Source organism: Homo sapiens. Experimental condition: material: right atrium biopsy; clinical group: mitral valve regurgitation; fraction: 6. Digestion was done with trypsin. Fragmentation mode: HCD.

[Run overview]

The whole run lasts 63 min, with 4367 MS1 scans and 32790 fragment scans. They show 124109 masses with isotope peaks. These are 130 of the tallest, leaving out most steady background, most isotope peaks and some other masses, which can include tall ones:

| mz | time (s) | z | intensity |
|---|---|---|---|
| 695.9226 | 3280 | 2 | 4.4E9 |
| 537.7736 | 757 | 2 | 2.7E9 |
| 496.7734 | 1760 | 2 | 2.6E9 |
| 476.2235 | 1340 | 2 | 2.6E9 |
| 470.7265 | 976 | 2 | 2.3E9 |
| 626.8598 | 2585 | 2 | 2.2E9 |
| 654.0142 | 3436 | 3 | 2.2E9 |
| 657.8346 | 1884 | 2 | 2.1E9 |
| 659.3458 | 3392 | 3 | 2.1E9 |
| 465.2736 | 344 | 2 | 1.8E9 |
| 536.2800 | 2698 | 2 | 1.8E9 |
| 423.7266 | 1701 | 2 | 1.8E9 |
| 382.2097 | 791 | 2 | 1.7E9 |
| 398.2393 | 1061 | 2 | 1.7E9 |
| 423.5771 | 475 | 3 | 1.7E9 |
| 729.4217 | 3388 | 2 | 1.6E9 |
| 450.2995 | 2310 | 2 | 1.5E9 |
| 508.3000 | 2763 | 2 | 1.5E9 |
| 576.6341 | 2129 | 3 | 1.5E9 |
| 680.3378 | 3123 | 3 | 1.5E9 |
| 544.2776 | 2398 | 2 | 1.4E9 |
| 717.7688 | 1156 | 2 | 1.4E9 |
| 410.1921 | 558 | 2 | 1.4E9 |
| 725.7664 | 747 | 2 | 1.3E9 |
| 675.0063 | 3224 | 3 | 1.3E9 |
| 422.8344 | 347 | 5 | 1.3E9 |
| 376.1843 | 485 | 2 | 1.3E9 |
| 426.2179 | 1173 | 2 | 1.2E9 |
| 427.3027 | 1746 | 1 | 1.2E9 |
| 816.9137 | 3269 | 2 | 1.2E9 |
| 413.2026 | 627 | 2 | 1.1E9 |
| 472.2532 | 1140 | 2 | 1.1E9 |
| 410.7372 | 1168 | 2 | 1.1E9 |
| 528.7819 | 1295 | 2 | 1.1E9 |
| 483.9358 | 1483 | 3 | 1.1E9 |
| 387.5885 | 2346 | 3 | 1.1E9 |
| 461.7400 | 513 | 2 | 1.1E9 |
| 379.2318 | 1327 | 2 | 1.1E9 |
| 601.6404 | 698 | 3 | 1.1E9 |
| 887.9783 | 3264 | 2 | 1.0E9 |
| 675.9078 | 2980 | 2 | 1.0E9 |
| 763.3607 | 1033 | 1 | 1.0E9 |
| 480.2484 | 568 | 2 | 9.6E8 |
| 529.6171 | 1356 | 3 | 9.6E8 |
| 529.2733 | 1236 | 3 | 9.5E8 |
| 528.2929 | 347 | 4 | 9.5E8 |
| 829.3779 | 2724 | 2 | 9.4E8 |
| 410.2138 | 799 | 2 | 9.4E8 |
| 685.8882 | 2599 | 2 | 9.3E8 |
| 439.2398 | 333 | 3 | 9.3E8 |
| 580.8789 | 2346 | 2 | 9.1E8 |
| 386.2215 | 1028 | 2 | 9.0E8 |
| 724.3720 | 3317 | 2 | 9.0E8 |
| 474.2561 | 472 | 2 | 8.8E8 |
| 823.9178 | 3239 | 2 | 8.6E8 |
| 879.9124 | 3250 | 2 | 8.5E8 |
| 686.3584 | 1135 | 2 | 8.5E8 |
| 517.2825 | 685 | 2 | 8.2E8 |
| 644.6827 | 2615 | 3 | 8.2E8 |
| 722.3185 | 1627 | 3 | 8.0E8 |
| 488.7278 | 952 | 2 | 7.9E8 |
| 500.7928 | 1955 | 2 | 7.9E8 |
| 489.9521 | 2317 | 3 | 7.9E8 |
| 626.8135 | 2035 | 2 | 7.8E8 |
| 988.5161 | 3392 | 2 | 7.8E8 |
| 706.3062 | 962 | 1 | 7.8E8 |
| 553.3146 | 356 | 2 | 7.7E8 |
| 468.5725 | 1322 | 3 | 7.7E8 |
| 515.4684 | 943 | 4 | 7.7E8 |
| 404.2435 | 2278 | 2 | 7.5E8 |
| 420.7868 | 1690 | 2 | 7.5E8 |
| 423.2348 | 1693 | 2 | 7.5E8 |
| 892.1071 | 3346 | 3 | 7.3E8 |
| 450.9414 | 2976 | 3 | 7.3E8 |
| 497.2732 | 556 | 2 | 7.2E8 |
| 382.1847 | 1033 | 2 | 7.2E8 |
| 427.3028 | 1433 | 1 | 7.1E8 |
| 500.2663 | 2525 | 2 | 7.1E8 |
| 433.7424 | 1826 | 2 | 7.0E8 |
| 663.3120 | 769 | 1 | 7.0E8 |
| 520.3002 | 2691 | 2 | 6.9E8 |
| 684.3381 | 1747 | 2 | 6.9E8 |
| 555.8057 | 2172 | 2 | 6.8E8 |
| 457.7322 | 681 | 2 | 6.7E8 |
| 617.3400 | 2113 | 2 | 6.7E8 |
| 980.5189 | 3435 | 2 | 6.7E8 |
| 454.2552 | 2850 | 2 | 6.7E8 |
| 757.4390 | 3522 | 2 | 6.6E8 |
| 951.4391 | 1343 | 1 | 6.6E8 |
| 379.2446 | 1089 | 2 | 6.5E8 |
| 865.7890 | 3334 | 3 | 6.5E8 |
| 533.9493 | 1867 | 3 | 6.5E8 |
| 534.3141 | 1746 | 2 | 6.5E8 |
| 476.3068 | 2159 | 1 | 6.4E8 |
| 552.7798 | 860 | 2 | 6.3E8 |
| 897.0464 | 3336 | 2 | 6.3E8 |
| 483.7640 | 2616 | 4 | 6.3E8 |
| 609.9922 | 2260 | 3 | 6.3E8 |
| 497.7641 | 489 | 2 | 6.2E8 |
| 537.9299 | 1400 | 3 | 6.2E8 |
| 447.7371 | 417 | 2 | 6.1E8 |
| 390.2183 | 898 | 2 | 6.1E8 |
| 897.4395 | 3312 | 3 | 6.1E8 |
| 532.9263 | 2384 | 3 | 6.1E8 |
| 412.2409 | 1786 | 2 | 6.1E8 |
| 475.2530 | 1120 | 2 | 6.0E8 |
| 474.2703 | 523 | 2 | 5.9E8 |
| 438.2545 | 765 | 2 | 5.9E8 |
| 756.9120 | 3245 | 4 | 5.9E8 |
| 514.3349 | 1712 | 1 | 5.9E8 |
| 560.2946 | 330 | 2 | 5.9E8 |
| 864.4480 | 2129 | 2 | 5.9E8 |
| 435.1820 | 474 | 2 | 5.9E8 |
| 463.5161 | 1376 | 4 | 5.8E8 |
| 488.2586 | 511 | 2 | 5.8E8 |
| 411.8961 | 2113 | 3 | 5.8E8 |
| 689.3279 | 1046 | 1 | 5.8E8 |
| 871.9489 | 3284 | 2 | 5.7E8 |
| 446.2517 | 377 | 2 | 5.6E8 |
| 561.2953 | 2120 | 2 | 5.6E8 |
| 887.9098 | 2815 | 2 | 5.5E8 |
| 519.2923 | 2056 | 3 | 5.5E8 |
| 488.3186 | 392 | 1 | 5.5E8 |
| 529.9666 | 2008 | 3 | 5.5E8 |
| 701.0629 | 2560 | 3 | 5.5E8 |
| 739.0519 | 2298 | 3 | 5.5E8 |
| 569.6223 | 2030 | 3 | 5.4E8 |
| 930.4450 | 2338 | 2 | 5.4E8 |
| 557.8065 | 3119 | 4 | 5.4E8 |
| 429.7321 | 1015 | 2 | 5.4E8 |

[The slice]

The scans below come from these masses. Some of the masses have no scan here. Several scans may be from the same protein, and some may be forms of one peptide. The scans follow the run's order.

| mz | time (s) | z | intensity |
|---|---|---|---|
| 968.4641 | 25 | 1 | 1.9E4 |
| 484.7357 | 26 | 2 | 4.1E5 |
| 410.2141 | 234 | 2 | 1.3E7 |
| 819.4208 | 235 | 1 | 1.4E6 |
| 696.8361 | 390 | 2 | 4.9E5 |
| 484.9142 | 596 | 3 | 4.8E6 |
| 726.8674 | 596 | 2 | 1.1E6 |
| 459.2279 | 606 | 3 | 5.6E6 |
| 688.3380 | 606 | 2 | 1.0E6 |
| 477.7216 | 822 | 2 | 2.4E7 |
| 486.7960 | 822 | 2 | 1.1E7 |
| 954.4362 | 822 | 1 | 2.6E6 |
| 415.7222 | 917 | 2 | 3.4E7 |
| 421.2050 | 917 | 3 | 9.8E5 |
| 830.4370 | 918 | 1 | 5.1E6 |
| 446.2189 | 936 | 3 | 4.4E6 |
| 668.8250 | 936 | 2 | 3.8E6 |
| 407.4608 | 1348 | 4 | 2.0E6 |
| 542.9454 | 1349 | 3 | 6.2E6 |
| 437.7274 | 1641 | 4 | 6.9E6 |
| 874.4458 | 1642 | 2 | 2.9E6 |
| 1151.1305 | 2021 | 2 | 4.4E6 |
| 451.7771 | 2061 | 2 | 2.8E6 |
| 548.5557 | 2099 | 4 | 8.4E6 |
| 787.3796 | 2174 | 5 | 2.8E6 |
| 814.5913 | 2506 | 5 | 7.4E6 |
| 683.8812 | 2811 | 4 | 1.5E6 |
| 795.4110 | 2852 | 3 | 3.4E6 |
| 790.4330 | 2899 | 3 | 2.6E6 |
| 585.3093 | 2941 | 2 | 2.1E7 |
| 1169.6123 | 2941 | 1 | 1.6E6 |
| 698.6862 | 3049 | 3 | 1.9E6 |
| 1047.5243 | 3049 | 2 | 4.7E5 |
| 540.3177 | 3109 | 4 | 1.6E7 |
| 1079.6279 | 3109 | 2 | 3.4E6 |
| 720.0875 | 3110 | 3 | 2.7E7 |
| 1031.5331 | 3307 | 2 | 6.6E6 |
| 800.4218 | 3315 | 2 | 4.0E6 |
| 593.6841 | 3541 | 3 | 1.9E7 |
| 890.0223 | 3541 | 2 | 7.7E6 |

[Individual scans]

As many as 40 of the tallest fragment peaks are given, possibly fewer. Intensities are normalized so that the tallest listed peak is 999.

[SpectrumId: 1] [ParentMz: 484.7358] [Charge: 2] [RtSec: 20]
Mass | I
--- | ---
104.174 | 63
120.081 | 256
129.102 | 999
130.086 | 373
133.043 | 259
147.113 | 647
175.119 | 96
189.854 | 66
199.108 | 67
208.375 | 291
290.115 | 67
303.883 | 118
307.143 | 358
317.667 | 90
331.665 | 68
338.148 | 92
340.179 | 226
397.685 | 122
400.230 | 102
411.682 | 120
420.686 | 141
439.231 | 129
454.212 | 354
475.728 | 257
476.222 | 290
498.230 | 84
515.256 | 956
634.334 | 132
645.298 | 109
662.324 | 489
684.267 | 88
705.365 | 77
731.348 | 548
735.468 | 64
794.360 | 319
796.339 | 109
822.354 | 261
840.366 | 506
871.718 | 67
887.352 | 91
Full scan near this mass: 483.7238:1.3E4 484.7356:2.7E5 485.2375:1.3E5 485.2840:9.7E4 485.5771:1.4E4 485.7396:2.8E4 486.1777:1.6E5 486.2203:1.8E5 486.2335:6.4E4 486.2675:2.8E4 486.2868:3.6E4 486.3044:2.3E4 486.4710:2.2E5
Fragment matches: 147.113 [y_1], 307.143 [y_2], 454.212 [y_3], 684.267 [y_5], 840.366 [y_6], 420.686 [y_6^2+], 400.230 [b_3], 515.256 [b_4], 662.324 [b_5], 331.665 [b_5^2+], 822.354 [b_6], 411.682 [b_6^2+], 129.102 [y_1-H2O], 130.086 [y_1-NH3], 290.115 [y_2-NH3], 498.230 [b_4-NH3], 645.298 [b_5-NH3], 634.334 [a_5], 794.360 [a_6], 475.728 [p-H2O^2+], 476.222 [p-NH3^2+], 120.081 [immonium F], 133.043 [immonium C(cam)]
Potential peptides:
* KRDDFC(cam)K (very high)
From: Guanylate-binding protein 1 (GBP1, P32455) (or a close relative)

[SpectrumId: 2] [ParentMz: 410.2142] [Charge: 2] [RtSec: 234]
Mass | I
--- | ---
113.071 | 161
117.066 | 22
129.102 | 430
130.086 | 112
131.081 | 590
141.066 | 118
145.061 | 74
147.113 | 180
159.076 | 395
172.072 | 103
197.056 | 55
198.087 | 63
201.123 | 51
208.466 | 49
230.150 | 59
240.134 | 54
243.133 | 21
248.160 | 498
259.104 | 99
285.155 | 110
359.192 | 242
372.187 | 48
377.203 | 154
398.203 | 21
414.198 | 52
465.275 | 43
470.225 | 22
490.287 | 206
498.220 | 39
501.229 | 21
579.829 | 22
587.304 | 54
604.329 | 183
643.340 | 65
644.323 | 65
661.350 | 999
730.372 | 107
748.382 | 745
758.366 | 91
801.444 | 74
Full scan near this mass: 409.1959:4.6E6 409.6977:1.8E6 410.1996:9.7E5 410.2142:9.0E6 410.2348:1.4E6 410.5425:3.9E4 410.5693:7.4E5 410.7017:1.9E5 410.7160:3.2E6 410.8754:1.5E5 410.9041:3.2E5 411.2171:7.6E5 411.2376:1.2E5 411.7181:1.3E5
Fragment matches: 147.113 [y_1], 248.160 [y_2], 377.203 [y_3], 490.287 [y_4], 604.329 [y_5], 661.350 [y_6], 748.382 [y_7], 159.076 [b_2], 129.102 [y_1-H2O], 130.086 [y_1-NH3], 230.150 [y_2-H2O], 359.192 [y_3-H2O], 587.304 [y_5-NH3], 643.340 [y_6-H2O], 644.323 [y_6-NH3], 730.372 [y_7-H2O], 141.066 [b_2-H2O], 198.087 [b_3-H2O], 131.081 [a_2], 117.066 [SG-CO internal], 145.061 [SG internal], 172.072 [GN internal], 243.133 [LE internal], 259.104 [SGN internal], 285.155 [GNL internal], 372.187 [SGNL internal], 414.198 [GNLE internal]
Potential peptides:
* ASGNLETK (very high)
From: Non-selective voltage-gated ion channel VDAC3 (VDAC3, Q9Y277)

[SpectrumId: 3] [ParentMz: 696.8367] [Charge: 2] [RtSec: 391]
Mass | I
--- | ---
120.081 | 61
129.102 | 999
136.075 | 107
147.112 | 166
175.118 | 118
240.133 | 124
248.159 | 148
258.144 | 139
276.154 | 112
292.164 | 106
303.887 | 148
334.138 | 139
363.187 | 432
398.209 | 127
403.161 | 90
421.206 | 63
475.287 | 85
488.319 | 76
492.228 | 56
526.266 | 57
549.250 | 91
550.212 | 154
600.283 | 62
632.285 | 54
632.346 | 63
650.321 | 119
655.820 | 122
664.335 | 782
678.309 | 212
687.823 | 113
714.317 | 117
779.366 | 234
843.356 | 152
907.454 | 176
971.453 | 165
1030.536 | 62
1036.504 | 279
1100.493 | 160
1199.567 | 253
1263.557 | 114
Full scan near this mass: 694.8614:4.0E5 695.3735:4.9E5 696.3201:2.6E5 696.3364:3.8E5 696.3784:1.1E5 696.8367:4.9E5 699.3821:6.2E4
Fragment matches: 175.118 [y_1], 714.317 [y_5], 843.356 [y_6], 971.453 [y_7], 1100.493 [y_8], 1263.557 [y_9], 632.285 [y_9^2+], 292.164 [b_2], 421.206 [b_3], 650.321 [y_5-CH4SO], 779.366 [y_6-CH4SO], 907.454 [y_7-CH4SO], 1036.504 [y_8-CH4SO], 1199.567 [y_9-CH4SO], 600.283 [y_9-CH4SO^2+], 664.335 [p-CH4SO^2+], 687.823 [p-NH3^2+], 136.075 [immonium Y]
Potential peptides:
* KYEKEYQTM(ox)R picked at isotope +1 (very high)
From: Rab GTPase-activating protein 1-like (RABGAP1L, Q5R372)

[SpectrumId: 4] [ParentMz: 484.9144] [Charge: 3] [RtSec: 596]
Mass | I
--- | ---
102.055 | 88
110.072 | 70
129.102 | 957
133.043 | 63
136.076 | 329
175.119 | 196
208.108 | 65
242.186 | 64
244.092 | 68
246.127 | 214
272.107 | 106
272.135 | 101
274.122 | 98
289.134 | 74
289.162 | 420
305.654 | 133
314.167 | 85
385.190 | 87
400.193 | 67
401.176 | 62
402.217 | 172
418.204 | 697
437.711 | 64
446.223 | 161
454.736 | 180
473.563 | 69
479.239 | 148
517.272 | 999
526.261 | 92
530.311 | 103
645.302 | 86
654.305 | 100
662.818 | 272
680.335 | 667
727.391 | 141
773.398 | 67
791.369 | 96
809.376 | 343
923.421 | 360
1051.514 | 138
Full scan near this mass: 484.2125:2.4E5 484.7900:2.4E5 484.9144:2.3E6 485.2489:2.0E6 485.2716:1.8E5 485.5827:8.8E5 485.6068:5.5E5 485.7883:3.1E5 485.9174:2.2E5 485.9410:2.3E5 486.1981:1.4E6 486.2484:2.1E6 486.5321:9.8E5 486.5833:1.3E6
Fragment matches: 175.119 [y_1], 289.162 [y_2], 418.204 [y_3], 517.272 [y_4], 680.335 [y_5], 809.376 [y_6], 923.421 [y_7], 1051.514 [y_8], 526.261 [y_8^2+], 662.818 [y_10^2+], 289.134 [b_2], 402.217 [b_3], 530.311 [b_4], 773.398 [b_6], 272.135 [y_2-NH3], 400.193 [y_3-H2O], 401.176 [y_3-NH3], 791.369 [y_6-H2O], 654.305 [y_10-NH3^2+], 272.107 [b_2-NH3], 385.190 [b_3-NH3], 314.167 [b_5-NH3^2+], 479.239 [p-NH3^3+], 242.186 [LK internal], 244.092 [NE internal], 246.127 [C(cam)L-CO internal], 274.122 [C(cam)L internal], 102.055 [immonium E], 133.043 [immonium C(cam)], 136.076 [immonium Y]
Potential peptides:
* KC(cam)LKNEYVENR (very high)
From: COX assembly mitochondrial protein 2 homolog (CMC2, Q9NRP2)

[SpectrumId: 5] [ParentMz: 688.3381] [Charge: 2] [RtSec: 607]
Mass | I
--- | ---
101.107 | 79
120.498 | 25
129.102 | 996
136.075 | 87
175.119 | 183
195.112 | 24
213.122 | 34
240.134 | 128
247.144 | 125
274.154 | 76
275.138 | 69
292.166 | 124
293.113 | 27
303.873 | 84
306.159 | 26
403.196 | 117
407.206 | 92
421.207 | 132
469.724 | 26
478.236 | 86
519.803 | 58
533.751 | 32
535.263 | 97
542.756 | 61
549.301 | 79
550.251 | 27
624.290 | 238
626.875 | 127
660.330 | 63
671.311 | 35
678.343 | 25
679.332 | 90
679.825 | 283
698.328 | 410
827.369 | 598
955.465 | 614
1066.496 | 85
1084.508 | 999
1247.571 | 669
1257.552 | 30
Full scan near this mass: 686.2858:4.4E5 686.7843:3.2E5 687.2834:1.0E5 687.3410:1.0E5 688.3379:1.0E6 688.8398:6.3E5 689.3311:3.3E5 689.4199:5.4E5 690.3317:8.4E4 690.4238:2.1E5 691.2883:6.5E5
Fragment matches: 175.119 [y_1], 306.159 [y_2], 407.206 [y_3], 535.263 [y_4], 698.328 [y_5], 827.369 [y_6], 955.465 [y_7], 478.236 [y_7^2+], 1084.508 [y_8], 542.756 [y_8^2+], 1247.571 [y_9], 624.290 [y_9^2+], 292.166 [b_2], 421.207 [b_3], 549.301 [b_4], 678.343 [b_5], 469.724 [y_7-NH3^2+], 1066.496 [y_8-H2O], 533.751 [y_8-H2O^2+], 274.154 [b_2-H2O], 275.138 [b_2-NH3], 403.196 [b_3-H2O], 660.330 [b_5-H2O], 101.107 [a_1], 679.332 [p-H2O^2+], 679.825 [p-NH3^2+], 293.113 [YE internal], 550.251 [YEKE internal], 136.075 [immonium Y]
Potential peptides:
* KYEKEYQTMR (very high)
From: Rab GTPase-activating protein 1-like (RABGAP1L, Q5R372)

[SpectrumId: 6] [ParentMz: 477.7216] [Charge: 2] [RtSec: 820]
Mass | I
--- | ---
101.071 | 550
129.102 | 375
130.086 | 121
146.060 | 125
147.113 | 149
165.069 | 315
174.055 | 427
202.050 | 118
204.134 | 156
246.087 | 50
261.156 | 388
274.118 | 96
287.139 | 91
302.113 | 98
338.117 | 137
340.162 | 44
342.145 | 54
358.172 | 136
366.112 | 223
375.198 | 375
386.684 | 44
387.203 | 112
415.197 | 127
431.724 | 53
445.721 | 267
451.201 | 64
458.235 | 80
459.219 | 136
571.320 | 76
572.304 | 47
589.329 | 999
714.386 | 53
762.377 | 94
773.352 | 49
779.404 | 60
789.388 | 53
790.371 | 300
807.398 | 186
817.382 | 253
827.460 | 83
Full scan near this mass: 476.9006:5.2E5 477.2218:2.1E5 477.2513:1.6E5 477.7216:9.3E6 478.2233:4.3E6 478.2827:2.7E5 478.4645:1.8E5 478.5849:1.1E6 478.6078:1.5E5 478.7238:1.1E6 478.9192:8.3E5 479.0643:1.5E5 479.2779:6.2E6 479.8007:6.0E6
Fragment matches: 147.113 [y_1], 204.134 [y_2], 261.156 [y_3], 375.198 [y_4], 589.329 [y_6], 807.398 [y_7], 366.112 [b_2], 129.102 [y_1-H2O], 130.086 [y_1-NH3], 358.172 [y_4-NH3], 458.235 [y_5-H2O], 459.219 [y_5-NH3], 571.320 [y_6-H2O], 572.304 [y_6-NH3], 789.388 [y_7-H2O], 790.371 [y_7-NH3], 302.113 [b_2-CH4SO], 415.197 [b_3-CH4SO], 338.117 [a_2], 451.201 [a_3], 445.721 [p-CH4SO^2+]
Potential peptides:
* M(ox)W(diox)ITNGGK (high)
From: Medium-chain specific acyl-CoA dehydrogenase, mitochondrial (ACADM, P11310)

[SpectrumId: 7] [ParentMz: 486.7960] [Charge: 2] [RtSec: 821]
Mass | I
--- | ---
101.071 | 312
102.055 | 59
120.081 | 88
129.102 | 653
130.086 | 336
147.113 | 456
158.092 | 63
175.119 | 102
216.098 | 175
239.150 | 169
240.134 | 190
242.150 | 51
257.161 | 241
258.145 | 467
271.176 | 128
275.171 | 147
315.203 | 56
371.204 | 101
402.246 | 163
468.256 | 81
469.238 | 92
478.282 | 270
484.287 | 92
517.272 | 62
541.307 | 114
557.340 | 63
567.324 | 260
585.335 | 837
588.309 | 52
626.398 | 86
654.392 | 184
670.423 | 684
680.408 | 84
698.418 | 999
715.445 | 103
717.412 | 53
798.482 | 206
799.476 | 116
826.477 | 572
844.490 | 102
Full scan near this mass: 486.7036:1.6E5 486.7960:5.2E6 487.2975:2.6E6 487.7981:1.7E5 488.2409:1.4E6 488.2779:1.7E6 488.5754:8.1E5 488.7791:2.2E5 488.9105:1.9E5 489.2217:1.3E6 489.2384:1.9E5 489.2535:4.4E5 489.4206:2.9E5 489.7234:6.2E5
Fragment matches: 147.113 [y_1], 275.171 [y_2], 717.412 [y_6], 371.204 [b_3], 484.287 [b_4], 585.335 [b_5], 698.418 [b_6], 826.477 [b_7], 129.102 [y_1-H2O], 130.086 [y_1-NH3], 257.161 [y_2-H2O], 258.145 [y_2-NH3], 239.150 [b_2-NH3], 567.324 [b_5-H2O], 680.408 [b_6-H2O], 557.340 [a_5], 670.423 [a_6], 798.482 [a_7], 478.282 [p-NH3^2+], 242.150 [IQ internal], 101.071 [immonium Q]
Potential peptides:
* VRDLTIQK (very high)
From: Aspartate--tRNA ligase, cytoplasmic (DARS1, P14868)

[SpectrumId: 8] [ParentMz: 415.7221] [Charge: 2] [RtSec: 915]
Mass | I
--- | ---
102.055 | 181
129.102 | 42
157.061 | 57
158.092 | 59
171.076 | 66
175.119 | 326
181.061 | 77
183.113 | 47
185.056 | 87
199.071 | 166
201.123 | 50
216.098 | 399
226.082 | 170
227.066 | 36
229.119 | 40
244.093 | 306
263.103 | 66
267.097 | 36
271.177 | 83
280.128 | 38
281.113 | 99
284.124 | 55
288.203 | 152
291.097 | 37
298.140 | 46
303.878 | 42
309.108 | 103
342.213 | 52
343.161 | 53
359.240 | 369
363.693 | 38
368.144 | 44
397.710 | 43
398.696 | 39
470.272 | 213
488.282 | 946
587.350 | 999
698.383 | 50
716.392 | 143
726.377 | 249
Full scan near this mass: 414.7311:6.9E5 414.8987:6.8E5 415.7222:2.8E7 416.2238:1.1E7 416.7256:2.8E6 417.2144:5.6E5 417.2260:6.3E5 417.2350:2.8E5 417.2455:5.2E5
Fragment matches: 175.119 [y_1], 288.203 [y_2], 359.240 [y_3], 488.282 [y_4], 587.350 [y_5], 716.392 [y_6], 244.093 [b_2], 343.161 [b_3], 158.092 [y_1-NH3], 271.177 [y_2-NH3], 342.213 [y_3-NH3], 470.272 [y_4-H2O], 698.383 [y_6-H2O], 226.082 [b_2-H2O], 227.066 [b_2-NH3], 216.098 [a_2], 201.123 [EV-CO internal], 229.119 [EV internal], 102.055 [immonium E]
Potential peptides:
* NEVEALR (very high)
From: Rab GTPase-activating protein 1-like (RABGAP1L, Q5R372)

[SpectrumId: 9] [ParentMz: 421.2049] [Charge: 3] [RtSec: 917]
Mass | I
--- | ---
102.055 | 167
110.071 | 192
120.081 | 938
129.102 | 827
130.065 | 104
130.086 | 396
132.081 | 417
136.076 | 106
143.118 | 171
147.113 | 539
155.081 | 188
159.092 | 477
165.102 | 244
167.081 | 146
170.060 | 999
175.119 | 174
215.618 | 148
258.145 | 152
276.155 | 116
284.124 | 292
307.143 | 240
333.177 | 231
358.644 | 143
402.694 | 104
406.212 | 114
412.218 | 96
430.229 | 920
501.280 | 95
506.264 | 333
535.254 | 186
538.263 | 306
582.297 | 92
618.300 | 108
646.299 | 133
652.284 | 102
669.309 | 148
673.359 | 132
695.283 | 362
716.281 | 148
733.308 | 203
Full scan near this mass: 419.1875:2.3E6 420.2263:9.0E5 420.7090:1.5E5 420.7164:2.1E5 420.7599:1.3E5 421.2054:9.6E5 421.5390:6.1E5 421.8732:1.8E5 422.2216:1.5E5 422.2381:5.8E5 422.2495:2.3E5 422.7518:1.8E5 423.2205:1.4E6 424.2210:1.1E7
Fragment matches: 147.113 [y_1], 276.155 [y_2], 333.177 [y_3], 430.229 [y_4], 215.618 [y_4^2+], 538.263 [y_9^2+], 733.308 [b_5], 129.102 [y_1-H2O], 130.086 [y_1-NH3], 258.145 [y_2-H2O], 412.218 [y_4-H2O], 506.264 [y_9-CH4SO^2+], 669.309 [b_5-CH4SO], 716.281 [b_5-NH3], 358.644 [b_5-NH3^2+], 284.124 [PGE internal], 102.055 [immonium E], 159.092 [immonium W]
Potential peptides:
* WM(ox)RENVPGEK (very high)
From: SH3 domain-binding glutamic acid-rich protein (SH3BGR, P55822)

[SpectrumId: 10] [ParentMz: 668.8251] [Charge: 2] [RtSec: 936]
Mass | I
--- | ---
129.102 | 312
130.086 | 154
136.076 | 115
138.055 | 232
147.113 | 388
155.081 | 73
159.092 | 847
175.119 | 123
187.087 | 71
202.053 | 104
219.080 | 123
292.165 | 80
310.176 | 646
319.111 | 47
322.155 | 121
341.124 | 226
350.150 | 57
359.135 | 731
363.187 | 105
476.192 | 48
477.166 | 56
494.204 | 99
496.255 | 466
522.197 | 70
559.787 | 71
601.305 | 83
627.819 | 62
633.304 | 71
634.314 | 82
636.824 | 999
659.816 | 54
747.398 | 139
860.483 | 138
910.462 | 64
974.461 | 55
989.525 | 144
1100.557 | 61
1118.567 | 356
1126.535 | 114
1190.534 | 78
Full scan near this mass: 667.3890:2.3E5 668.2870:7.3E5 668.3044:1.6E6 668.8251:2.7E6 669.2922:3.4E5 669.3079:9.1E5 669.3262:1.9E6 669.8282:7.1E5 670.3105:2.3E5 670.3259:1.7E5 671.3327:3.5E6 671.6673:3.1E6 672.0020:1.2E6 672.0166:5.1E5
Fragment matches: 147.113 [y_1], 363.187 [y_3], 634.314 [y_5], 747.398 [y_6], 860.483 [y_7], 989.525 [y_8], 1118.567 [y_9], 559.787 [y_9^2+], 633.304 [y_10^2+], 219.080 [b_2], 477.166 [b_4], 974.461 [b_8], 1190.534 [b_10], 129.102 [y_1-H2O], 130.086 [y_1-NH3], 1100.557 [y_9-H2O], 601.305 [y_10-CH4SO^2+], 155.081 [b_2-CH4SO], 910.462 [b_8-CH4SO], 1126.535 [b_10-CH4SO], 636.824 [p-CH4SO^2+], 659.816 [p-H2O^2+]
Potential peptides:
* AM(ox)EEILRDSEK (very high)
From: Rab GTPase-activating protein 1-like (RABGAP1L, Q5R372)

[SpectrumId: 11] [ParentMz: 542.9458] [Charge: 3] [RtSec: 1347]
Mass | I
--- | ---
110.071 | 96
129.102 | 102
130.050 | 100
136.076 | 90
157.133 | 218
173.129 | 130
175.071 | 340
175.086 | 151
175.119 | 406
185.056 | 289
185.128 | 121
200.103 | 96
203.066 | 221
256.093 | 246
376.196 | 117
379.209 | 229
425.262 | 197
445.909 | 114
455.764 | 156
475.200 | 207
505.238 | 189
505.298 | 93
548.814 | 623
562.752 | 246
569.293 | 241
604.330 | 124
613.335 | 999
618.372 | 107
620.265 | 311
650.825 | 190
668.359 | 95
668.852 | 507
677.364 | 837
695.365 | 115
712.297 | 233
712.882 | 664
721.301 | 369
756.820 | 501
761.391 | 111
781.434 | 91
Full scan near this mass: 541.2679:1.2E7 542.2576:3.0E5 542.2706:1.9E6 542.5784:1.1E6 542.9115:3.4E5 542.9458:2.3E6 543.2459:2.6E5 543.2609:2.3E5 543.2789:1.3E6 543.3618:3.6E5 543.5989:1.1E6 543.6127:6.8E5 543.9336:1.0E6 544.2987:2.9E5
Fragment matches: 175.119 [y_1], 425.262 [y_3], 455.764 [y_7^2+], 505.298 [y_8^2+], 548.814 [y_9^2+], 613.335 [y_10^2+], 677.364 [y_11^2+], 712.882 [y_12^2+], 203.066 [b_2], 604.330 [y_10-H2O^2+], 668.359 [y_11-H2O^2+], 668.852 [y_11-NH3^2+], 185.056 [b_2-H2O], 256.093 [b_3-H2O], 175.071 [a_2], 200.103 [AQ internal], 110.071 [immonium H]
Potential peptides:
* DSAQESVITRDIHR (very high)
From: Rab GTPase-activating protein 1-like (RABGAP1L, Q5R372)

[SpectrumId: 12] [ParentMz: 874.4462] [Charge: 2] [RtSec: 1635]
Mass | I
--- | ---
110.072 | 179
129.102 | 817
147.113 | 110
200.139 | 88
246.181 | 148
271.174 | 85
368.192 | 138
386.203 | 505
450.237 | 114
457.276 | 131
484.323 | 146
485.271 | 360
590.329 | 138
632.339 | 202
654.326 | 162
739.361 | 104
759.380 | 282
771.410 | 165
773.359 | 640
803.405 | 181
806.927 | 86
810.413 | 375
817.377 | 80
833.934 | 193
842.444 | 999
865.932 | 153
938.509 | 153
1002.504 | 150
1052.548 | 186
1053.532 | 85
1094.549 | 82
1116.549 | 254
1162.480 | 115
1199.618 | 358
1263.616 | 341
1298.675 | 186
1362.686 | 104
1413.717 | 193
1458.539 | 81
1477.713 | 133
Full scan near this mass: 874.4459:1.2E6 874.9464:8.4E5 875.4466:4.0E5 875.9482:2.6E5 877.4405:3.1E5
Fragment matches: 147.113 [y_1], 246.181 [y_2], 450.237 [y_4], 654.326 [y_6], 1002.504 [y_9], 1116.549 [y_10], 1263.616 [y_11], 1362.686 [y_12], 1477.713 [y_13], 739.361 [y_13^2+], 803.405 [y_14^2+], 271.174 [b_3], 386.203 [b_4], 485.271 [b_5], 632.339 [b_6], 129.102 [y_1-H2O], 590.329 [y_6-CH4SO], 810.413 [y_8-CH4SO], 938.509 [y_9-CH4SO], 1052.548 [y_10-CH4SO], 1199.618 [y_11-CH4SO], 1413.717 [y_13-CH4SO], 771.410 [y_14-CH4SO^2+], 368.192 [b_4-H2O], 457.276 [a_5], 842.444 [p-CH4SO^2+], 865.932 [p-NH3^2+]
Potential peptides:
* AAKDVFNKGYGFGM(ox)VK (very high)
From: Non-selective voltage-gated ion channel VDAC3 (VDAC3, Q9Y277)

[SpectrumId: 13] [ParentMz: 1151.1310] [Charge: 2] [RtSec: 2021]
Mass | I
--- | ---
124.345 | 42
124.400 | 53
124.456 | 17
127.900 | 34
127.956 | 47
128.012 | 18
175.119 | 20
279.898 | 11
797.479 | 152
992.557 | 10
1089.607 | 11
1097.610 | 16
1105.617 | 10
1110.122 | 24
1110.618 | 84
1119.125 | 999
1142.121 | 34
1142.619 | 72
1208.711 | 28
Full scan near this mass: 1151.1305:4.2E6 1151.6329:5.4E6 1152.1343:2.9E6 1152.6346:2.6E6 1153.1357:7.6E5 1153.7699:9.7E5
Fragment matches: 175.119 [y_1], 1208.711 [y_13], 797.479 [y_16^2+], 992.557 [y_20^2+], 1119.125 [p-CH4SO^2+], 1142.121 [p-H2O^2+], 1142.619 [p-NH3^2+]
Potential peptides:
* VAM(ox)GAFDKTRPVVAAGAVGLAQR (low)
From: Medium-chain specific acyl-CoA dehydrogenase, mitochondrial (ACADM, P11310), if the peptide is right

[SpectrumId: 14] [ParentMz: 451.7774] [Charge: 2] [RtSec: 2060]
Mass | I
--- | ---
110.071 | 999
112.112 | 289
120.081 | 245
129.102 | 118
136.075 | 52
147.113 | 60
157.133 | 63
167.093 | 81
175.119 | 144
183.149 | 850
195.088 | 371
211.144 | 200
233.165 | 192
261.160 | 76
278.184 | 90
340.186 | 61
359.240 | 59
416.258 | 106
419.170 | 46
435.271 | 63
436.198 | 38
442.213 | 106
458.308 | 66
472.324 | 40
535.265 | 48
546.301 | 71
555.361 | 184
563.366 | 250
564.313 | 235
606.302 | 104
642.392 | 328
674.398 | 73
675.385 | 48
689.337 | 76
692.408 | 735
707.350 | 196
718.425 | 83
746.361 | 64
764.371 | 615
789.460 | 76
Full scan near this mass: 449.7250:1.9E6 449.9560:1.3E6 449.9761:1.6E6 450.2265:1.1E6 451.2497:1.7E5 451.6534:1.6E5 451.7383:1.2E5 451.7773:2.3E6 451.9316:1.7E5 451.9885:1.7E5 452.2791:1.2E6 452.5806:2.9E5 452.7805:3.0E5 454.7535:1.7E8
Fragment matches: 175.119 [y_1], 359.240 [y_3], 458.308 [y_4], 555.361 [y_5], 278.184 [y_5^2+], 642.392 [y_6], 789.460 [y_7], 261.160 [b_2], 233.165 [a_2], 120.081 [immonium F]
Potential peptides:
* LFSPVIAR (very high)
From: DENN domain-containing protein 4C (DENND4C, Q5VZ89)

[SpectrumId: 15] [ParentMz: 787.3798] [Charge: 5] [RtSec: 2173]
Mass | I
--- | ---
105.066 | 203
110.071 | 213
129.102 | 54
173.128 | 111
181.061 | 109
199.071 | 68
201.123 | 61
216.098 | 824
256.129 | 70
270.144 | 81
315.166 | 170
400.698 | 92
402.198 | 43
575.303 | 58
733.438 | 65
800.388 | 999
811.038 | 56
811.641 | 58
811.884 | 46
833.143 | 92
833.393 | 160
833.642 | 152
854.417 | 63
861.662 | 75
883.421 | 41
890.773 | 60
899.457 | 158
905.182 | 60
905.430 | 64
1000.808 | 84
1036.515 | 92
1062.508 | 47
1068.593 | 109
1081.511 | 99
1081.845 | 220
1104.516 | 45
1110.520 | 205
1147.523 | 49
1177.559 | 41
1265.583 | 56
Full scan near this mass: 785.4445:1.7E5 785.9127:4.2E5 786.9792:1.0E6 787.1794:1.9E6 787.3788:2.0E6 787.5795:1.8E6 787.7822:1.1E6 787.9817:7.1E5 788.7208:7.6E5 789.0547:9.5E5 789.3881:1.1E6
Fragment matches: 800.388 [y_7], 400.698 [y_7^2+], 899.457 [y_8], 1036.515 [y_9], 575.303 [y_10^2+], 854.417 [y_15^2+], 890.773 [y_24^3+], 1000.808 [y_27^3+], 1062.508 [y_29^3+], 1081.511 [y_30^3+], 1110.520 [y_31^3+], 216.098 [b_2], 315.166 [b_3], 402.198 [b_4], 199.071 [b_2-NH3], 173.128 [SI-CO internal], 201.123 [SI internal], 110.071 [immonium H], 1081.845 [y_30^3+ isotope]
Potential peptides:
* SQVSSISGGQSDQGYGSKDELIKDDAEIHVPEEQAAR picked at isotope +2 (high)
From: DENN domain-containing protein 4C (DENND4C, Q5VZ89)

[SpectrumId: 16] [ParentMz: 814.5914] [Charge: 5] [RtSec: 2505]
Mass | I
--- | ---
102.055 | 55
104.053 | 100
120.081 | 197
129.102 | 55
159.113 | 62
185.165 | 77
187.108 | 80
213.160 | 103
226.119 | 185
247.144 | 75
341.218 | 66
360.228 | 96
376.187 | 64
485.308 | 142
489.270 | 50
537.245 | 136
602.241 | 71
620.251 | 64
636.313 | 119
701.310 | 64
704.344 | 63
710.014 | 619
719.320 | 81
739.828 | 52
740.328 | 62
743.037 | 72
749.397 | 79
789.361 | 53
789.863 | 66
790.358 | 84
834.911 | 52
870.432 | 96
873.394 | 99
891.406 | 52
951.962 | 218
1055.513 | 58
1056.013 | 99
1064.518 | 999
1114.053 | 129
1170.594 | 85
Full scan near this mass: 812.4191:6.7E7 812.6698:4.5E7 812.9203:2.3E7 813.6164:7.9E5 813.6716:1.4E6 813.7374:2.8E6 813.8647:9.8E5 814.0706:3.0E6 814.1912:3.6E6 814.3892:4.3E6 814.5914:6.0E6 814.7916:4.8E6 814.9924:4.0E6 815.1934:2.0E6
Fragment matches: 485.308 [y_4], 834.911 [y_14^2+], 870.432 [y_15^2+], 951.962 [y_16^2+], 1064.518 [y_18^2+], 710.014 [y_18^3+], 1114.053 [y_19^2+], 743.037 [y_19^3+], 1170.594 [y_20^2+], 187.108 [b_2], 620.251 [b_7], 719.320 [b_8], 790.358 [b_9], 891.406 [b_10], 129.102 [y_1-H2O], 1055.513 [y_18-H2O^2+], 1056.013 [y_18-NH3^2+], 226.119 [b_3-H2O], 602.241 [b_7-H2O], 701.310 [b_8-H2O], 873.394 [b_10-H2O], 159.113 [a_2], 185.165 [VL-CO internal], 213.160 [VL internal], 247.144 [FV internal], 360.228 [FVL internal], 376.187 [EFV internal], 489.270 [EFVL internal], 102.055 [immonium E], 104.053 [immonium M], 120.081 [immonium F]
Potential peptides:
* VSGSSDSVATMNSEEFVLVPQYADDNSTKHEEKPQLK picked at isotope +2 (high)
From: Rab GTPase-activating protein 1-like (RABGAP1L, Q5R372)

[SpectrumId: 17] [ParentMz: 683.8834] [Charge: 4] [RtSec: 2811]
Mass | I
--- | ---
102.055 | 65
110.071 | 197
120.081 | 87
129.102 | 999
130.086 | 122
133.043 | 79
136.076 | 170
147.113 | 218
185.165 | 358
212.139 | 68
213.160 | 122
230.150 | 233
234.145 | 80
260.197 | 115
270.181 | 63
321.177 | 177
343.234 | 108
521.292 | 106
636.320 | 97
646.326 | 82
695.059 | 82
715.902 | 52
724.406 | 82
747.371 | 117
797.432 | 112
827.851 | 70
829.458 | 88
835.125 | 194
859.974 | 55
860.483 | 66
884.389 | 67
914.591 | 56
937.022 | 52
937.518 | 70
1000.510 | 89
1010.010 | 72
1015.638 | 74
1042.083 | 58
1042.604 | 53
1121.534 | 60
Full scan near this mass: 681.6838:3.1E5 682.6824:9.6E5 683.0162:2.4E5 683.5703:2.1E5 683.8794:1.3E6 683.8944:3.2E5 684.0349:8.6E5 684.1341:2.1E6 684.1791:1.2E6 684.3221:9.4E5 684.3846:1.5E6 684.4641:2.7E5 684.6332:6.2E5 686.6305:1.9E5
Fragment matches: 147.113 [y_1], 260.197 [y_2], 914.591 [y_8], 1015.638 [y_9], 937.022 [y_17^2+], 1042.083 [y_19^2+], 695.059 [y_19^3+], 797.432 [y_22^3+], 835.125 [y_23^3+], 230.150 [b_2], 343.234 [b_3], 860.483 [b_8], 129.102 [y_1-H2O], 130.086 [y_1-NH3], 859.974 [y_16-NH3^2+], 212.139 [b_2-H2O], 185.165 [IV-CO internal], 213.160 [IV internal], 110.071 [immonium H], 136.076 [immonium Y], 937.518 [y_17^2+ isotope]
Potential peptides:
* TKLGYSPLHQAAQQGHTDIVTLLLK (high)
From: Ankyrin-1 (ANK1, P16157)

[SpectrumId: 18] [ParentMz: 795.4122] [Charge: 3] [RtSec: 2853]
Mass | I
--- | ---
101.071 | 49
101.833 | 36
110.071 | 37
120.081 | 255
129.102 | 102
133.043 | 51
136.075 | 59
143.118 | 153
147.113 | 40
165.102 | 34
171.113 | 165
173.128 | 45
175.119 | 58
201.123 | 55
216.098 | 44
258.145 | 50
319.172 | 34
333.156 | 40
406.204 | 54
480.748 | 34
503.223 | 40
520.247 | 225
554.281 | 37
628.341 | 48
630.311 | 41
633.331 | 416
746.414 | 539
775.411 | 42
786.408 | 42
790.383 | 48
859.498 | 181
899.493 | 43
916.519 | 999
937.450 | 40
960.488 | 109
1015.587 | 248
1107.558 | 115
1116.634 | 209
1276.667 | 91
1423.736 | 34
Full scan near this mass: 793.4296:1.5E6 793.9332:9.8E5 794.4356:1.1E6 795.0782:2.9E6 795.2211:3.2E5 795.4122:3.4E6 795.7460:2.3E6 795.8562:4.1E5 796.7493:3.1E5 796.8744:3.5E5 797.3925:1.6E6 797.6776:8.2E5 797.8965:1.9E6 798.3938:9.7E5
Fragment matches: 175.119 [y_1], 319.172 [y_3], 406.204 [y_4], 520.247 [y_5], 633.331 [y_6], 746.414 [y_7], 859.498 [y_8], 916.519 [y_9], 1015.587 [y_10], 1116.634 [y_11], 1276.667 [y_12], 1423.736 [y_13], 171.113 [b_2], 258.145 [b_3], 628.341 [b_6], 775.411 [b_7], 960.488 [b_9], 480.748 [b_9^2+], 1107.558 [b_10], 554.281 [b_10^2+], 503.223 [y_5-NH3], 899.493 [y_9-NH3], 143.118 [a_2], 173.128 [TV-CO internal], 201.123 [TV internal], 216.098 [SQ internal], 333.156 [FGQ internal], 101.071 [immonium Q], 120.081 [immonium F], 133.043 [immonium C(cam)]
Potential peptides:
* VASQNKFGQFC(cam)TVGILINSGSR picked at isotope +1 (very high)
From: Mitochondrial-processing peptidase subunit alpha (PMPCA, Q10713)

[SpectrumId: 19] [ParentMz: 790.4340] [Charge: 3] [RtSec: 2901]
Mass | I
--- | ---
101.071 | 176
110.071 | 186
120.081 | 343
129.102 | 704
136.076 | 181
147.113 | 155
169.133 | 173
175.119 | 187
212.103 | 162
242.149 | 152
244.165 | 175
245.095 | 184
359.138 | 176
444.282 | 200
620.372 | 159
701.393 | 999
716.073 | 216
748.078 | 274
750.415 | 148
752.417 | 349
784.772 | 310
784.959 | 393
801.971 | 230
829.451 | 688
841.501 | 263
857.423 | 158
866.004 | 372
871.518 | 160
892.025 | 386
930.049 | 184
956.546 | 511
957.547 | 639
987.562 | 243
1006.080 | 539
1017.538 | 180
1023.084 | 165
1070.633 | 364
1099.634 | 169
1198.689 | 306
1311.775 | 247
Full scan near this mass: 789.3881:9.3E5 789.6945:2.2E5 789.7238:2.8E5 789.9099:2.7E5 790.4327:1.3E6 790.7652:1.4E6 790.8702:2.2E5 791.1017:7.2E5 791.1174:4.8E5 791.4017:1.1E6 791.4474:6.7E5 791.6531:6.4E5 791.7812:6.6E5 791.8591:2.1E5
Fragment matches: 175.119 [y_1], 701.393 [y_6], 829.451 [y_7], 957.547 [y_8], 1070.633 [y_9], 1198.689 [y_10], 1311.775 [y_11], 784.959 [y_14^2+], 841.501 [y_15^2+], 892.025 [y_16^2+], 956.546 [y_17^2+], 1006.080 [y_18^2+], 752.417 [y_20^3+], 212.103 [b_2], 359.138 [b_3], 242.149 [LQ internal], 245.095 [PM(ox) internal], 101.071 [immonium Q]
Potential peptides:
* NPM(ox)VETLGTVLQLKQPLNTTR (very high)
From: Tyrosine-protein phosphatase non-receptor type 11 (PTPN11, Q06124)

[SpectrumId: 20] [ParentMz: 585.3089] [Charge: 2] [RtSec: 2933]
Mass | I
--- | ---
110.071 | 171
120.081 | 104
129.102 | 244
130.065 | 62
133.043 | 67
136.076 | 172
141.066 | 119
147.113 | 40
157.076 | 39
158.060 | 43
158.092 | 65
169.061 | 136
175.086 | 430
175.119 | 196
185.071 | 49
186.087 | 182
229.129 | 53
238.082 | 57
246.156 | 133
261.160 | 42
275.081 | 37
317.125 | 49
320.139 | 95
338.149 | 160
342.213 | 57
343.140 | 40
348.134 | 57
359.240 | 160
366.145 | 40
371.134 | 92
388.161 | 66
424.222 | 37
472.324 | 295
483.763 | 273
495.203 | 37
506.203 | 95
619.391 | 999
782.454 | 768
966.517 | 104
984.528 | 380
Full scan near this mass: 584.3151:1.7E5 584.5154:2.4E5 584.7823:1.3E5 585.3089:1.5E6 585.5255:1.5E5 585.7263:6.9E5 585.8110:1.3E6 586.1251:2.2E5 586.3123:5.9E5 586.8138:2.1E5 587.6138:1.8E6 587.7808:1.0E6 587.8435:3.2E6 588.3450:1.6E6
Fragment matches: 175.119 [y_1], 246.156 [y_2], 359.240 [y_3], 472.324 [y_4], 619.391 [y_5], 782.454 [y_6], 984.528 [y_7], 186.087 [b_2], 388.161 [b_3], 229.129 [y_2-NH3], 342.213 [y_3-NH3], 169.061 [b_2-NH3], 371.134 [b_3-NH3], 158.092 [a_2], 261.160 [FL internal], 317.125 [NW(ox) internal], 338.149 [W(ox)Y-CO internal], 366.145 [W(ox)Y internal], 424.222 [YFL internal], 120.081 [immonium F], 136.076 [immonium Y]
Potential peptides:
* ANW(ox)YFLLAR (high)
From: Medium-chain specific acyl-CoA dehydrogenase, mitochondrial (ACADM, P11310)

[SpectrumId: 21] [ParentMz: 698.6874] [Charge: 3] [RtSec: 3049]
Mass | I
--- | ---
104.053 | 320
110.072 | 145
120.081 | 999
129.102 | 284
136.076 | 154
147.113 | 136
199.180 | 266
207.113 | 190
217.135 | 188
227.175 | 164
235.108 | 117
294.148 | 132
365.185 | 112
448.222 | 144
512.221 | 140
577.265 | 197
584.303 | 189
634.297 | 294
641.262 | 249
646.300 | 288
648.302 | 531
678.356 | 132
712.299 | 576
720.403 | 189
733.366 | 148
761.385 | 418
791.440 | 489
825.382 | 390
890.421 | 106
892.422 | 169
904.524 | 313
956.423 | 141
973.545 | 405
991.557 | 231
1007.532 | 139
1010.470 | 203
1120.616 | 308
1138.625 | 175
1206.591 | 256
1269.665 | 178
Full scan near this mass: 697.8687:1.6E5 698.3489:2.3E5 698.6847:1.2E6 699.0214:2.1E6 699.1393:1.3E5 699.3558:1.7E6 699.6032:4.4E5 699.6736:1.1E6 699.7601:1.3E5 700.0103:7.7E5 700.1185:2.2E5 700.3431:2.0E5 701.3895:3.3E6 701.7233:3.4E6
Fragment matches: 147.113 [y_1], 294.148 [y_2], 365.185 [y_3], 512.221 [y_4], 641.262 [y_5], 712.299 [y_6], 825.382 [y_7], 956.423 [y_8], 227.175 [b_2], 720.403 [b_6], 791.440 [b_7], 904.524 [b_8], 991.557 [b_9], 1138.625 [b_10], 1269.665 [b_11], 129.102 [y_1-H2O], 448.222 [y_4-CH4SO], 577.265 [y_5-CH4SO], 648.302 [y_6-CH4SO], 761.385 [y_7-CH4SO], 892.422 [y_8-CH4SO], 973.545 [b_9-H2O], 1120.616 [b_10-H2O], 199.180 [a_2], 207.113 [SF-CO internal], 235.108 [SF internal], 104.053 [immonium M], 110.072 [immonium H], 120.081 [immonium F]
Potential peptides:
* LLVEHQAISFMLAEM(ox)AM(ox)K (very high)
From: Medium-chain specific acyl-CoA dehydrogenase, mitochondrial (ACADM, P11310)
Probably co-isolated: THFLM(ox)PFPVNYVGEC(cam)IR, 3+, precursor 699.34. Ions: 634.297 [y_5], 646.300 [b_5], 733.366 [y_6], 890.421 [b_7], 1010.470 [y_8], 1206.591 [y_10]

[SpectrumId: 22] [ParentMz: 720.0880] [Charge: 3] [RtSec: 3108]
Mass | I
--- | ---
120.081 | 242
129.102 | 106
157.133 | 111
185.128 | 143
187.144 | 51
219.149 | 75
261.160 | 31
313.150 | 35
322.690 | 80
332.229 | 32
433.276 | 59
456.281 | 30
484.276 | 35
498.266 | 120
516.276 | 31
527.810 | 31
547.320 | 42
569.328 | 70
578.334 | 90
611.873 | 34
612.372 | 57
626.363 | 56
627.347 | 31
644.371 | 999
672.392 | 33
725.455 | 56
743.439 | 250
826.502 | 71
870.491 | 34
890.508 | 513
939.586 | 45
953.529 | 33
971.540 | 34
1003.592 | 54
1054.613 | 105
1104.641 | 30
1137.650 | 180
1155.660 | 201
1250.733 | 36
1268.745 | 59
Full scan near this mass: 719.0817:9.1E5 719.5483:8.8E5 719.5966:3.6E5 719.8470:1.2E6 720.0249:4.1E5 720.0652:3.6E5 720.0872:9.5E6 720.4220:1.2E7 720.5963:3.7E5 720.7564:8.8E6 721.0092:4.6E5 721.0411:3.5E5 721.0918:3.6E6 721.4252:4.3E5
Fragment matches: 332.229 [y_3], 433.276 [y_4], 547.320 [y_5], 644.371 [y_6], 322.690 [y_6^2+], 743.439 [y_7], 890.508 [y_8], 1003.592 [y_9], 1104.641 [y_10], 185.128 [b_2], 484.276 [b_5], 612.372 [b_6], 725.455 [b_7], 826.502 [b_8], 939.586 [b_9], 1054.613 [b_10], 527.810 [b_10^2+], 1155.660 [b_11], 578.334 [b_11^2+], 1268.745 [b_12], 129.102 [y_1-H2O], 626.363 [y_6-H2O], 627.347 [y_6-NH3], 1137.650 [b_11-H2O], 569.328 [b_11-H2O^2+], 1250.733 [b_12-H2O], 157.133 [a_2], 456.281 [a_5], 261.160 [IF internal], 313.150 [PNT internal], 498.266 [PNTGK internal], 120.081 [immonium F]
Potential peptides:
* LAEGLKLTLDTIFVPNTGKK (very high)
From: Non-selective voltage-gated ion channel VDAC3 (VDAC3, Q9Y277)

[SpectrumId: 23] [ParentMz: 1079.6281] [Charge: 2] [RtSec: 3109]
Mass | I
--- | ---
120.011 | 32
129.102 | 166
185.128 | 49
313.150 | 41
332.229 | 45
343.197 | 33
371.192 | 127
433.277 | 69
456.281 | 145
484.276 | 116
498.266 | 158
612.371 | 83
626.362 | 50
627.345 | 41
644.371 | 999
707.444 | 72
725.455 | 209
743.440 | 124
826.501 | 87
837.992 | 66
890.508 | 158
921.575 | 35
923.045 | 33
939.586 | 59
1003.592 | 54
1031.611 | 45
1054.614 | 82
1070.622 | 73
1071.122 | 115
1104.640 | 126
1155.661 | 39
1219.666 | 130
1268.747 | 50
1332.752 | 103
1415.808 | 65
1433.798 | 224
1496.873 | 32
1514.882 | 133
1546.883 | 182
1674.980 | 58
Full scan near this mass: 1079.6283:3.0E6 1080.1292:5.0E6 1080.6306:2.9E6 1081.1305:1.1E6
The same neutral mass as scan 22, at another charge and at about the same time. Shared peaks include scan 22's b_12, y_3, y_4, y_6, y_7, y_8, y_9 and y_10.
Fragment matches: 332.229 [y_3], 433.277 [y_4], 644.371 [y_6], 743.440 [y_7], 890.508 [y_8], 1003.592 [y_9], 1104.640 [y_10], 1219.666 [y_11], 1332.752 [y_12], 1433.798 [y_13], 1546.883 [y_14], 1674.980 [y_15], 837.992 [y_15^2+], 923.045 [y_17^2+], 185.128 [b_2], 371.192 [b_4], 484.276 [b_5], 612.371 [b_6], 725.455 [b_7], 826.501 [b_8], 939.586 [b_9], 1054.614 [b_10], 1155.661 [b_11], 1268.747 [b_12], 1415.808 [b_13], 1514.882 [b_14], 129.102 [y_1-H2O], 626.362 [y_6-H2O], 627.345 [y_6-NH3], 707.444 [b_7-H2O], 921.575 [b_9-H2O], 1496.873 [b_14-H2O], 343.197 [a_4], 456.281 [a_5], 1070.622 [p-H2O^2+], 1071.122 [p-NH3^2+], 313.150 [PNT internal], 498.266 [PNTGK internal]
Potential peptides:
* LAEGLKLTLDTIFVPNTGKK (very high)
From: Non-selective voltage-gated ion channel VDAC3 (VDAC3, Q9Y277)

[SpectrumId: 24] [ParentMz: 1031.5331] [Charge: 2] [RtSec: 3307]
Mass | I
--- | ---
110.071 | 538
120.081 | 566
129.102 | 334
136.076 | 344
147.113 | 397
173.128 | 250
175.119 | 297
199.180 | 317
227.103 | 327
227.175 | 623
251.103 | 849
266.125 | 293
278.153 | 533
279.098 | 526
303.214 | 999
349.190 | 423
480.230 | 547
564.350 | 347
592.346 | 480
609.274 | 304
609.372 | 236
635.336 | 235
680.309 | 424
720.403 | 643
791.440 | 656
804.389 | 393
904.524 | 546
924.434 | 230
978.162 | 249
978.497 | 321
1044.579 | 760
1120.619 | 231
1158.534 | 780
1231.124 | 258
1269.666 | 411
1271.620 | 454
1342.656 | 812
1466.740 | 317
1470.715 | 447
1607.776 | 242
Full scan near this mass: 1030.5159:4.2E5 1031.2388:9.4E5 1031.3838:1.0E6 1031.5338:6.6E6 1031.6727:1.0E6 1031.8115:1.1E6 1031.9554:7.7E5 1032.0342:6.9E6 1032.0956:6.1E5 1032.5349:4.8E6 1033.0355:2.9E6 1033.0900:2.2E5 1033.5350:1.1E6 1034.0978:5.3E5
Compared with scan 21, the neutral mass is about 31.99 Da lighter. The peaks in common include scan 21's b_2, b_6, b_7, b_8, b_11 and y_1. Moved by the same mass: scan 21's y_4 to 480.230, y_5 to 609.274, y_6 to 680.309, y_8 to 924.434.
Fragment matches: 147.113 [y_1], 278.153 [y_2], 349.190 [y_3], 480.230 [y_4], 609.274 [y_5], 680.309 [y_6], 924.434 [y_8], 1158.534 [y_10], 1271.620 [y_11], 1342.656 [y_12], 1470.715 [y_13], 1607.776 [y_14], 804.389 [y_14^2+], 227.175 [b_2], 592.346 [b_5], 720.403 [b_6], 791.440 [b_7], 904.524 [b_8], 1269.666 [b_11], 635.336 [b_11^2+], 129.102 [y_1-H2O], 1120.619 [b_10-H2O], 199.180 [a_2], 564.350 [a_5], 266.125 [HQ internal], 110.071 [immonium H], 120.081 [immonium F]
Potential peptides:
* LLVEHQAISFMLAEMAMK (very high)
From: Medium-chain specific acyl-CoA dehydrogenase, mitochondrial (ACADM, P11310)

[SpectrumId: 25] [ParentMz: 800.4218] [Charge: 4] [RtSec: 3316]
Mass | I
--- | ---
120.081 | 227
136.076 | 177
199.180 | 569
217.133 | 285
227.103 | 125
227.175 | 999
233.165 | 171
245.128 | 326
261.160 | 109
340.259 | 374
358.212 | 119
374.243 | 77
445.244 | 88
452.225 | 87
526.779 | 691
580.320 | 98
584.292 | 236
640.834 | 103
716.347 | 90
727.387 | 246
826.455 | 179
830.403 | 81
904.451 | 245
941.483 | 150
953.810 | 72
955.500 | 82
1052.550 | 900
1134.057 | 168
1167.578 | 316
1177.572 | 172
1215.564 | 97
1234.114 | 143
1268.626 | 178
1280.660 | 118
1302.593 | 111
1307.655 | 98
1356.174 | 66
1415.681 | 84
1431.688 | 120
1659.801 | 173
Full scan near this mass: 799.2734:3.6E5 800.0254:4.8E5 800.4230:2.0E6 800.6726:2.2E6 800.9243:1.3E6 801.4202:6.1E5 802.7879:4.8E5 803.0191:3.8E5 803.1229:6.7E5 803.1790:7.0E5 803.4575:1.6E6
Fragment matches: 452.225 [y_3], 580.320 [y_4], 727.387 [y_5], 826.455 [y_6], 955.500 [y_7], 1052.550 [y_8], 526.779 [y_8^2+], 1167.578 [y_9], 584.292 [y_9^2+], 1268.626 [y_10], 1431.688 [y_11], 716.347 [y_11^2+], 1134.057 [y_18^2+], 1177.572 [y_19^2+], 1234.114 [y_20^2+], 1307.655 [y_21^2+], 1356.174 [y_22^2+], 904.451 [y_22^3+], 227.175 [b_2], 340.259 [b_3], 199.180 [a_2], 217.133 [FP-CO internal], 227.103 [PE internal], 233.165 [LF-CO internal], 245.128 [FP internal], 261.160 [LF internal], 358.212 [LFP internal], 374.243 [LLF internal], 445.244 [PFLS internal], 120.081 [immonium F], 136.076 [immonium Y]
Potential peptides:
* LLLFPFLSPQRDPEIYTDPEVFKYNR picked at isotope +1 (very high)
From: Prostacyclin synthase (PTGIS, Q16647)

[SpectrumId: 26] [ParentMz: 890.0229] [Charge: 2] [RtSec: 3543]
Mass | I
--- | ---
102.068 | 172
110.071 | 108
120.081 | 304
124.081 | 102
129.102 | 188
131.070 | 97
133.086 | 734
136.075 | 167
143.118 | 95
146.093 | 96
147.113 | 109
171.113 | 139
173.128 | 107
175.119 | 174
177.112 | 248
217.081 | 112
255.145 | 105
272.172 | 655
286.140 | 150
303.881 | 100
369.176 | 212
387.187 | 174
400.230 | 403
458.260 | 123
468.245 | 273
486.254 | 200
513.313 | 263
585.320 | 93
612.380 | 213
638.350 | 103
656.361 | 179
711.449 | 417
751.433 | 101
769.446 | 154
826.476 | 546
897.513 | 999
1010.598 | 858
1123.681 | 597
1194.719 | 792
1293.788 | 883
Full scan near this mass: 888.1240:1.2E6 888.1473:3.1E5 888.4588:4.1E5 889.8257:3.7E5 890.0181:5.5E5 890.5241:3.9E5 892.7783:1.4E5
Fragment matches: 175.119 [y_1], 272.172 [y_2], 400.230 [y_3], 513.313 [y_4], 612.380 [y_5], 711.449 [y_6], 826.476 [y_7], 897.513 [y_8], 1010.598 [y_9], 1123.681 [y_10], 1194.719 [y_11], 1293.788 [y_12], 171.113 [b_2], 286.140 [b_3], 387.187 [b_4], 486.254 [b_5], 585.320 [b_6], 656.361 [b_7], 769.446 [b_8], 255.145 [y_2-NH3], 369.176 [b_4-H2O], 468.245 [b_5-H2O], 638.350 [b_7-H2O], 751.433 [b_8-H2O], 143.118 [a_2], 458.260 [a_5], 217.081 [DT internal]
Potential peptides:
* GLDTVVALLADVVLQPR (very high)
From: Mitochondrial-processing peptidase subunit alpha (PMPCA, Q10713)

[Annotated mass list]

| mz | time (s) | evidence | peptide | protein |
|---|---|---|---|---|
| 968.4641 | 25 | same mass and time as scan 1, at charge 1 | KRDDFC(cam)K | GBP1 (or a close relative) |
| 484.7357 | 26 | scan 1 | KRDDFC(cam)K | GBP1 (or a close relative) |
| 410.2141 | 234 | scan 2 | ASGNLETK | VDAC3 |
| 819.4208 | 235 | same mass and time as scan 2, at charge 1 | ASGNLETK | VDAC3 |
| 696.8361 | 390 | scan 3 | KYEKEYQTM(ox)R picked at isotope +1 | RABGAP1L |
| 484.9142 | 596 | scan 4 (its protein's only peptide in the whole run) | KC(cam)LKNEYVENR | CMC2 (rests on one peptide) |
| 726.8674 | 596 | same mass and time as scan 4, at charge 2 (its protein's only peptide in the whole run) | KC(cam)LKNEYVENR | CMC2 (rests on one peptide) |
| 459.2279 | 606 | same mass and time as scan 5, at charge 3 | KYEKEYQTMR | RABGAP1L |
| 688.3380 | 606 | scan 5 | KYEKEYQTMR | RABGAP1L |
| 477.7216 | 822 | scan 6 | M(ox)W(diox)ITNGGK | ACADM |
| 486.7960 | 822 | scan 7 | VRDLTIQK | DARS1 |
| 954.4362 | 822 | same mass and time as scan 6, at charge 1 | M(ox)W(diox)ITNGGK | ACADM |
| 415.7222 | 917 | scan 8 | NEVEALR | RABGAP1L |
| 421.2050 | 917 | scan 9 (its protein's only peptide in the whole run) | WM(ox)RENVPGEK | SH3BGR (rests on one peptide) |
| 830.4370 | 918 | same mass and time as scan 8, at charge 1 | NEVEALR | RABGAP1L |
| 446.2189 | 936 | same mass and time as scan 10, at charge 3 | AM(ox)EEILRDSEK | RABGAP1L |
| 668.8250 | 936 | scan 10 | AM(ox)EEILRDSEK | RABGAP1L |
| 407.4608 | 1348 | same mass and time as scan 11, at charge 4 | DSAQESVITRDIHR | RABGAP1L |
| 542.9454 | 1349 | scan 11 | DSAQESVITRDIHR | RABGAP1L |
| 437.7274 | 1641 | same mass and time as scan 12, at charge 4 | AAKDVFNKGYGFGM(ox)VK | VDAC3 |
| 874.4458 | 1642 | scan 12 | AAKDVFNKGYGFGM(ox)VK | VDAC3 |
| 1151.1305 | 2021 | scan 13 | VAM(ox)GAFDKTRPVVAAGAVGLAQR (uncertain) | ACADM, if the peptide is right |
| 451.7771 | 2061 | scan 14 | LFSPVIAR | DENND4C |
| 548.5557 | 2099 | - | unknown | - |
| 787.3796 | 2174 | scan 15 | SQVSSISGGQSDQGYGSKDELIKDDAEIHVPEEQAAR picked at isotope +2 | DENND4C |
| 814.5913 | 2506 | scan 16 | VSGSSDSVATMNSEEFVLVPQYADDNSTKHEEKPQLK picked at isotope +2 | RABGAP1L |
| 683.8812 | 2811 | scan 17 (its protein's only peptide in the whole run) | TKLGYSPLHQAAQQGHTDIVTLLLK | ANK1 (rests on one peptide) |
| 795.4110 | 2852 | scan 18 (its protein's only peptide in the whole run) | VASQNKFGQFC(cam)TVGILINSGSR picked at isotope +1 | PMPCA (rests on one peptide) |
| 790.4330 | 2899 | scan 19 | NPM(ox)VETLGTVLQLKQPLNTTR | PTPN11 |
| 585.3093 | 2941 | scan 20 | ANW(ox)YFLLAR | ACADM |
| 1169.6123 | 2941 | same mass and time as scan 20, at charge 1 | ANW(ox)YFLLAR | ACADM |
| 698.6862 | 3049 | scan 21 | LLVEHQAISFMLAEM(ox)AM(ox)K | ACADM |
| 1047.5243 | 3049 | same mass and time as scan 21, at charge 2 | LLVEHQAISFMLAEM(ox)AM(ox)K | ACADM |
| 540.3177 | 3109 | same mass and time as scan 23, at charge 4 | LAEGLKLTLDTIFVPNTGKK | VDAC3 |
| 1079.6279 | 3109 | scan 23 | LAEGLKLTLDTIFVPNTGKK | VDAC3 |
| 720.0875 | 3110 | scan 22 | LAEGLKLTLDTIFVPNTGKK | VDAC3 |
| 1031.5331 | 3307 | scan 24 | LLVEHQAISFMLAEMAMK | ACADM |
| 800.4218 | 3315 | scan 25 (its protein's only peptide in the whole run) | LLLFPFLSPQRDPEIYTDPEVFKYNR picked at isotope +1 | PTGIS (rests on one peptide) |
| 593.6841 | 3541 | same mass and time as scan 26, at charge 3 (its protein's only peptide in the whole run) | GLDTVVALLADVVLQPR | PMPCA (rests on one peptide) |
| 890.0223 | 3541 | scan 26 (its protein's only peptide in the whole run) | GLDTVVALLADVVLQPR | PMPCA (rests on one peptide) |

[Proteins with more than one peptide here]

- Scans 2, 12, 22 and 23: 3 peptides of Non-selective voltage-gated ion channel VDAC3 (VDAC3, Q9Y277). These scans cover residues 13-28, 54-61 and 91-110 of its 283 residues.
- Scans 3, 5, 8, 10, 11 and 16: 5 peptides of Rab GTPase-activating protein 1-like (RABGAP1L, Q5R372). These scans cover residues 10-46, 58-68, 147-153, 571-584 and 788-797 of its 815 residues.
- Scans 6, 20, 21 and 24: 3 peptides of Medium-chain specific acyl-CoA dehydrogenase, mitochondrial (ACADM, P11310). These scans cover residues 190-206 and 312-329 of its 421 residues. Scan 13 may belong here too.
- Scans 14 and 15: 2 peptides of DENN domain-containing protein 4C (DENND4C, Q5VZ89). These scans cover residues 905-941 and 1223-1230 of its 1909 residues.
- Scans 18 and 26: 2 peptides of Mitochondrial-processing peptidase subunit alpha (PMPCA, Q10713). These scans cover residues 78-99 and 159-175 of its 525 residues.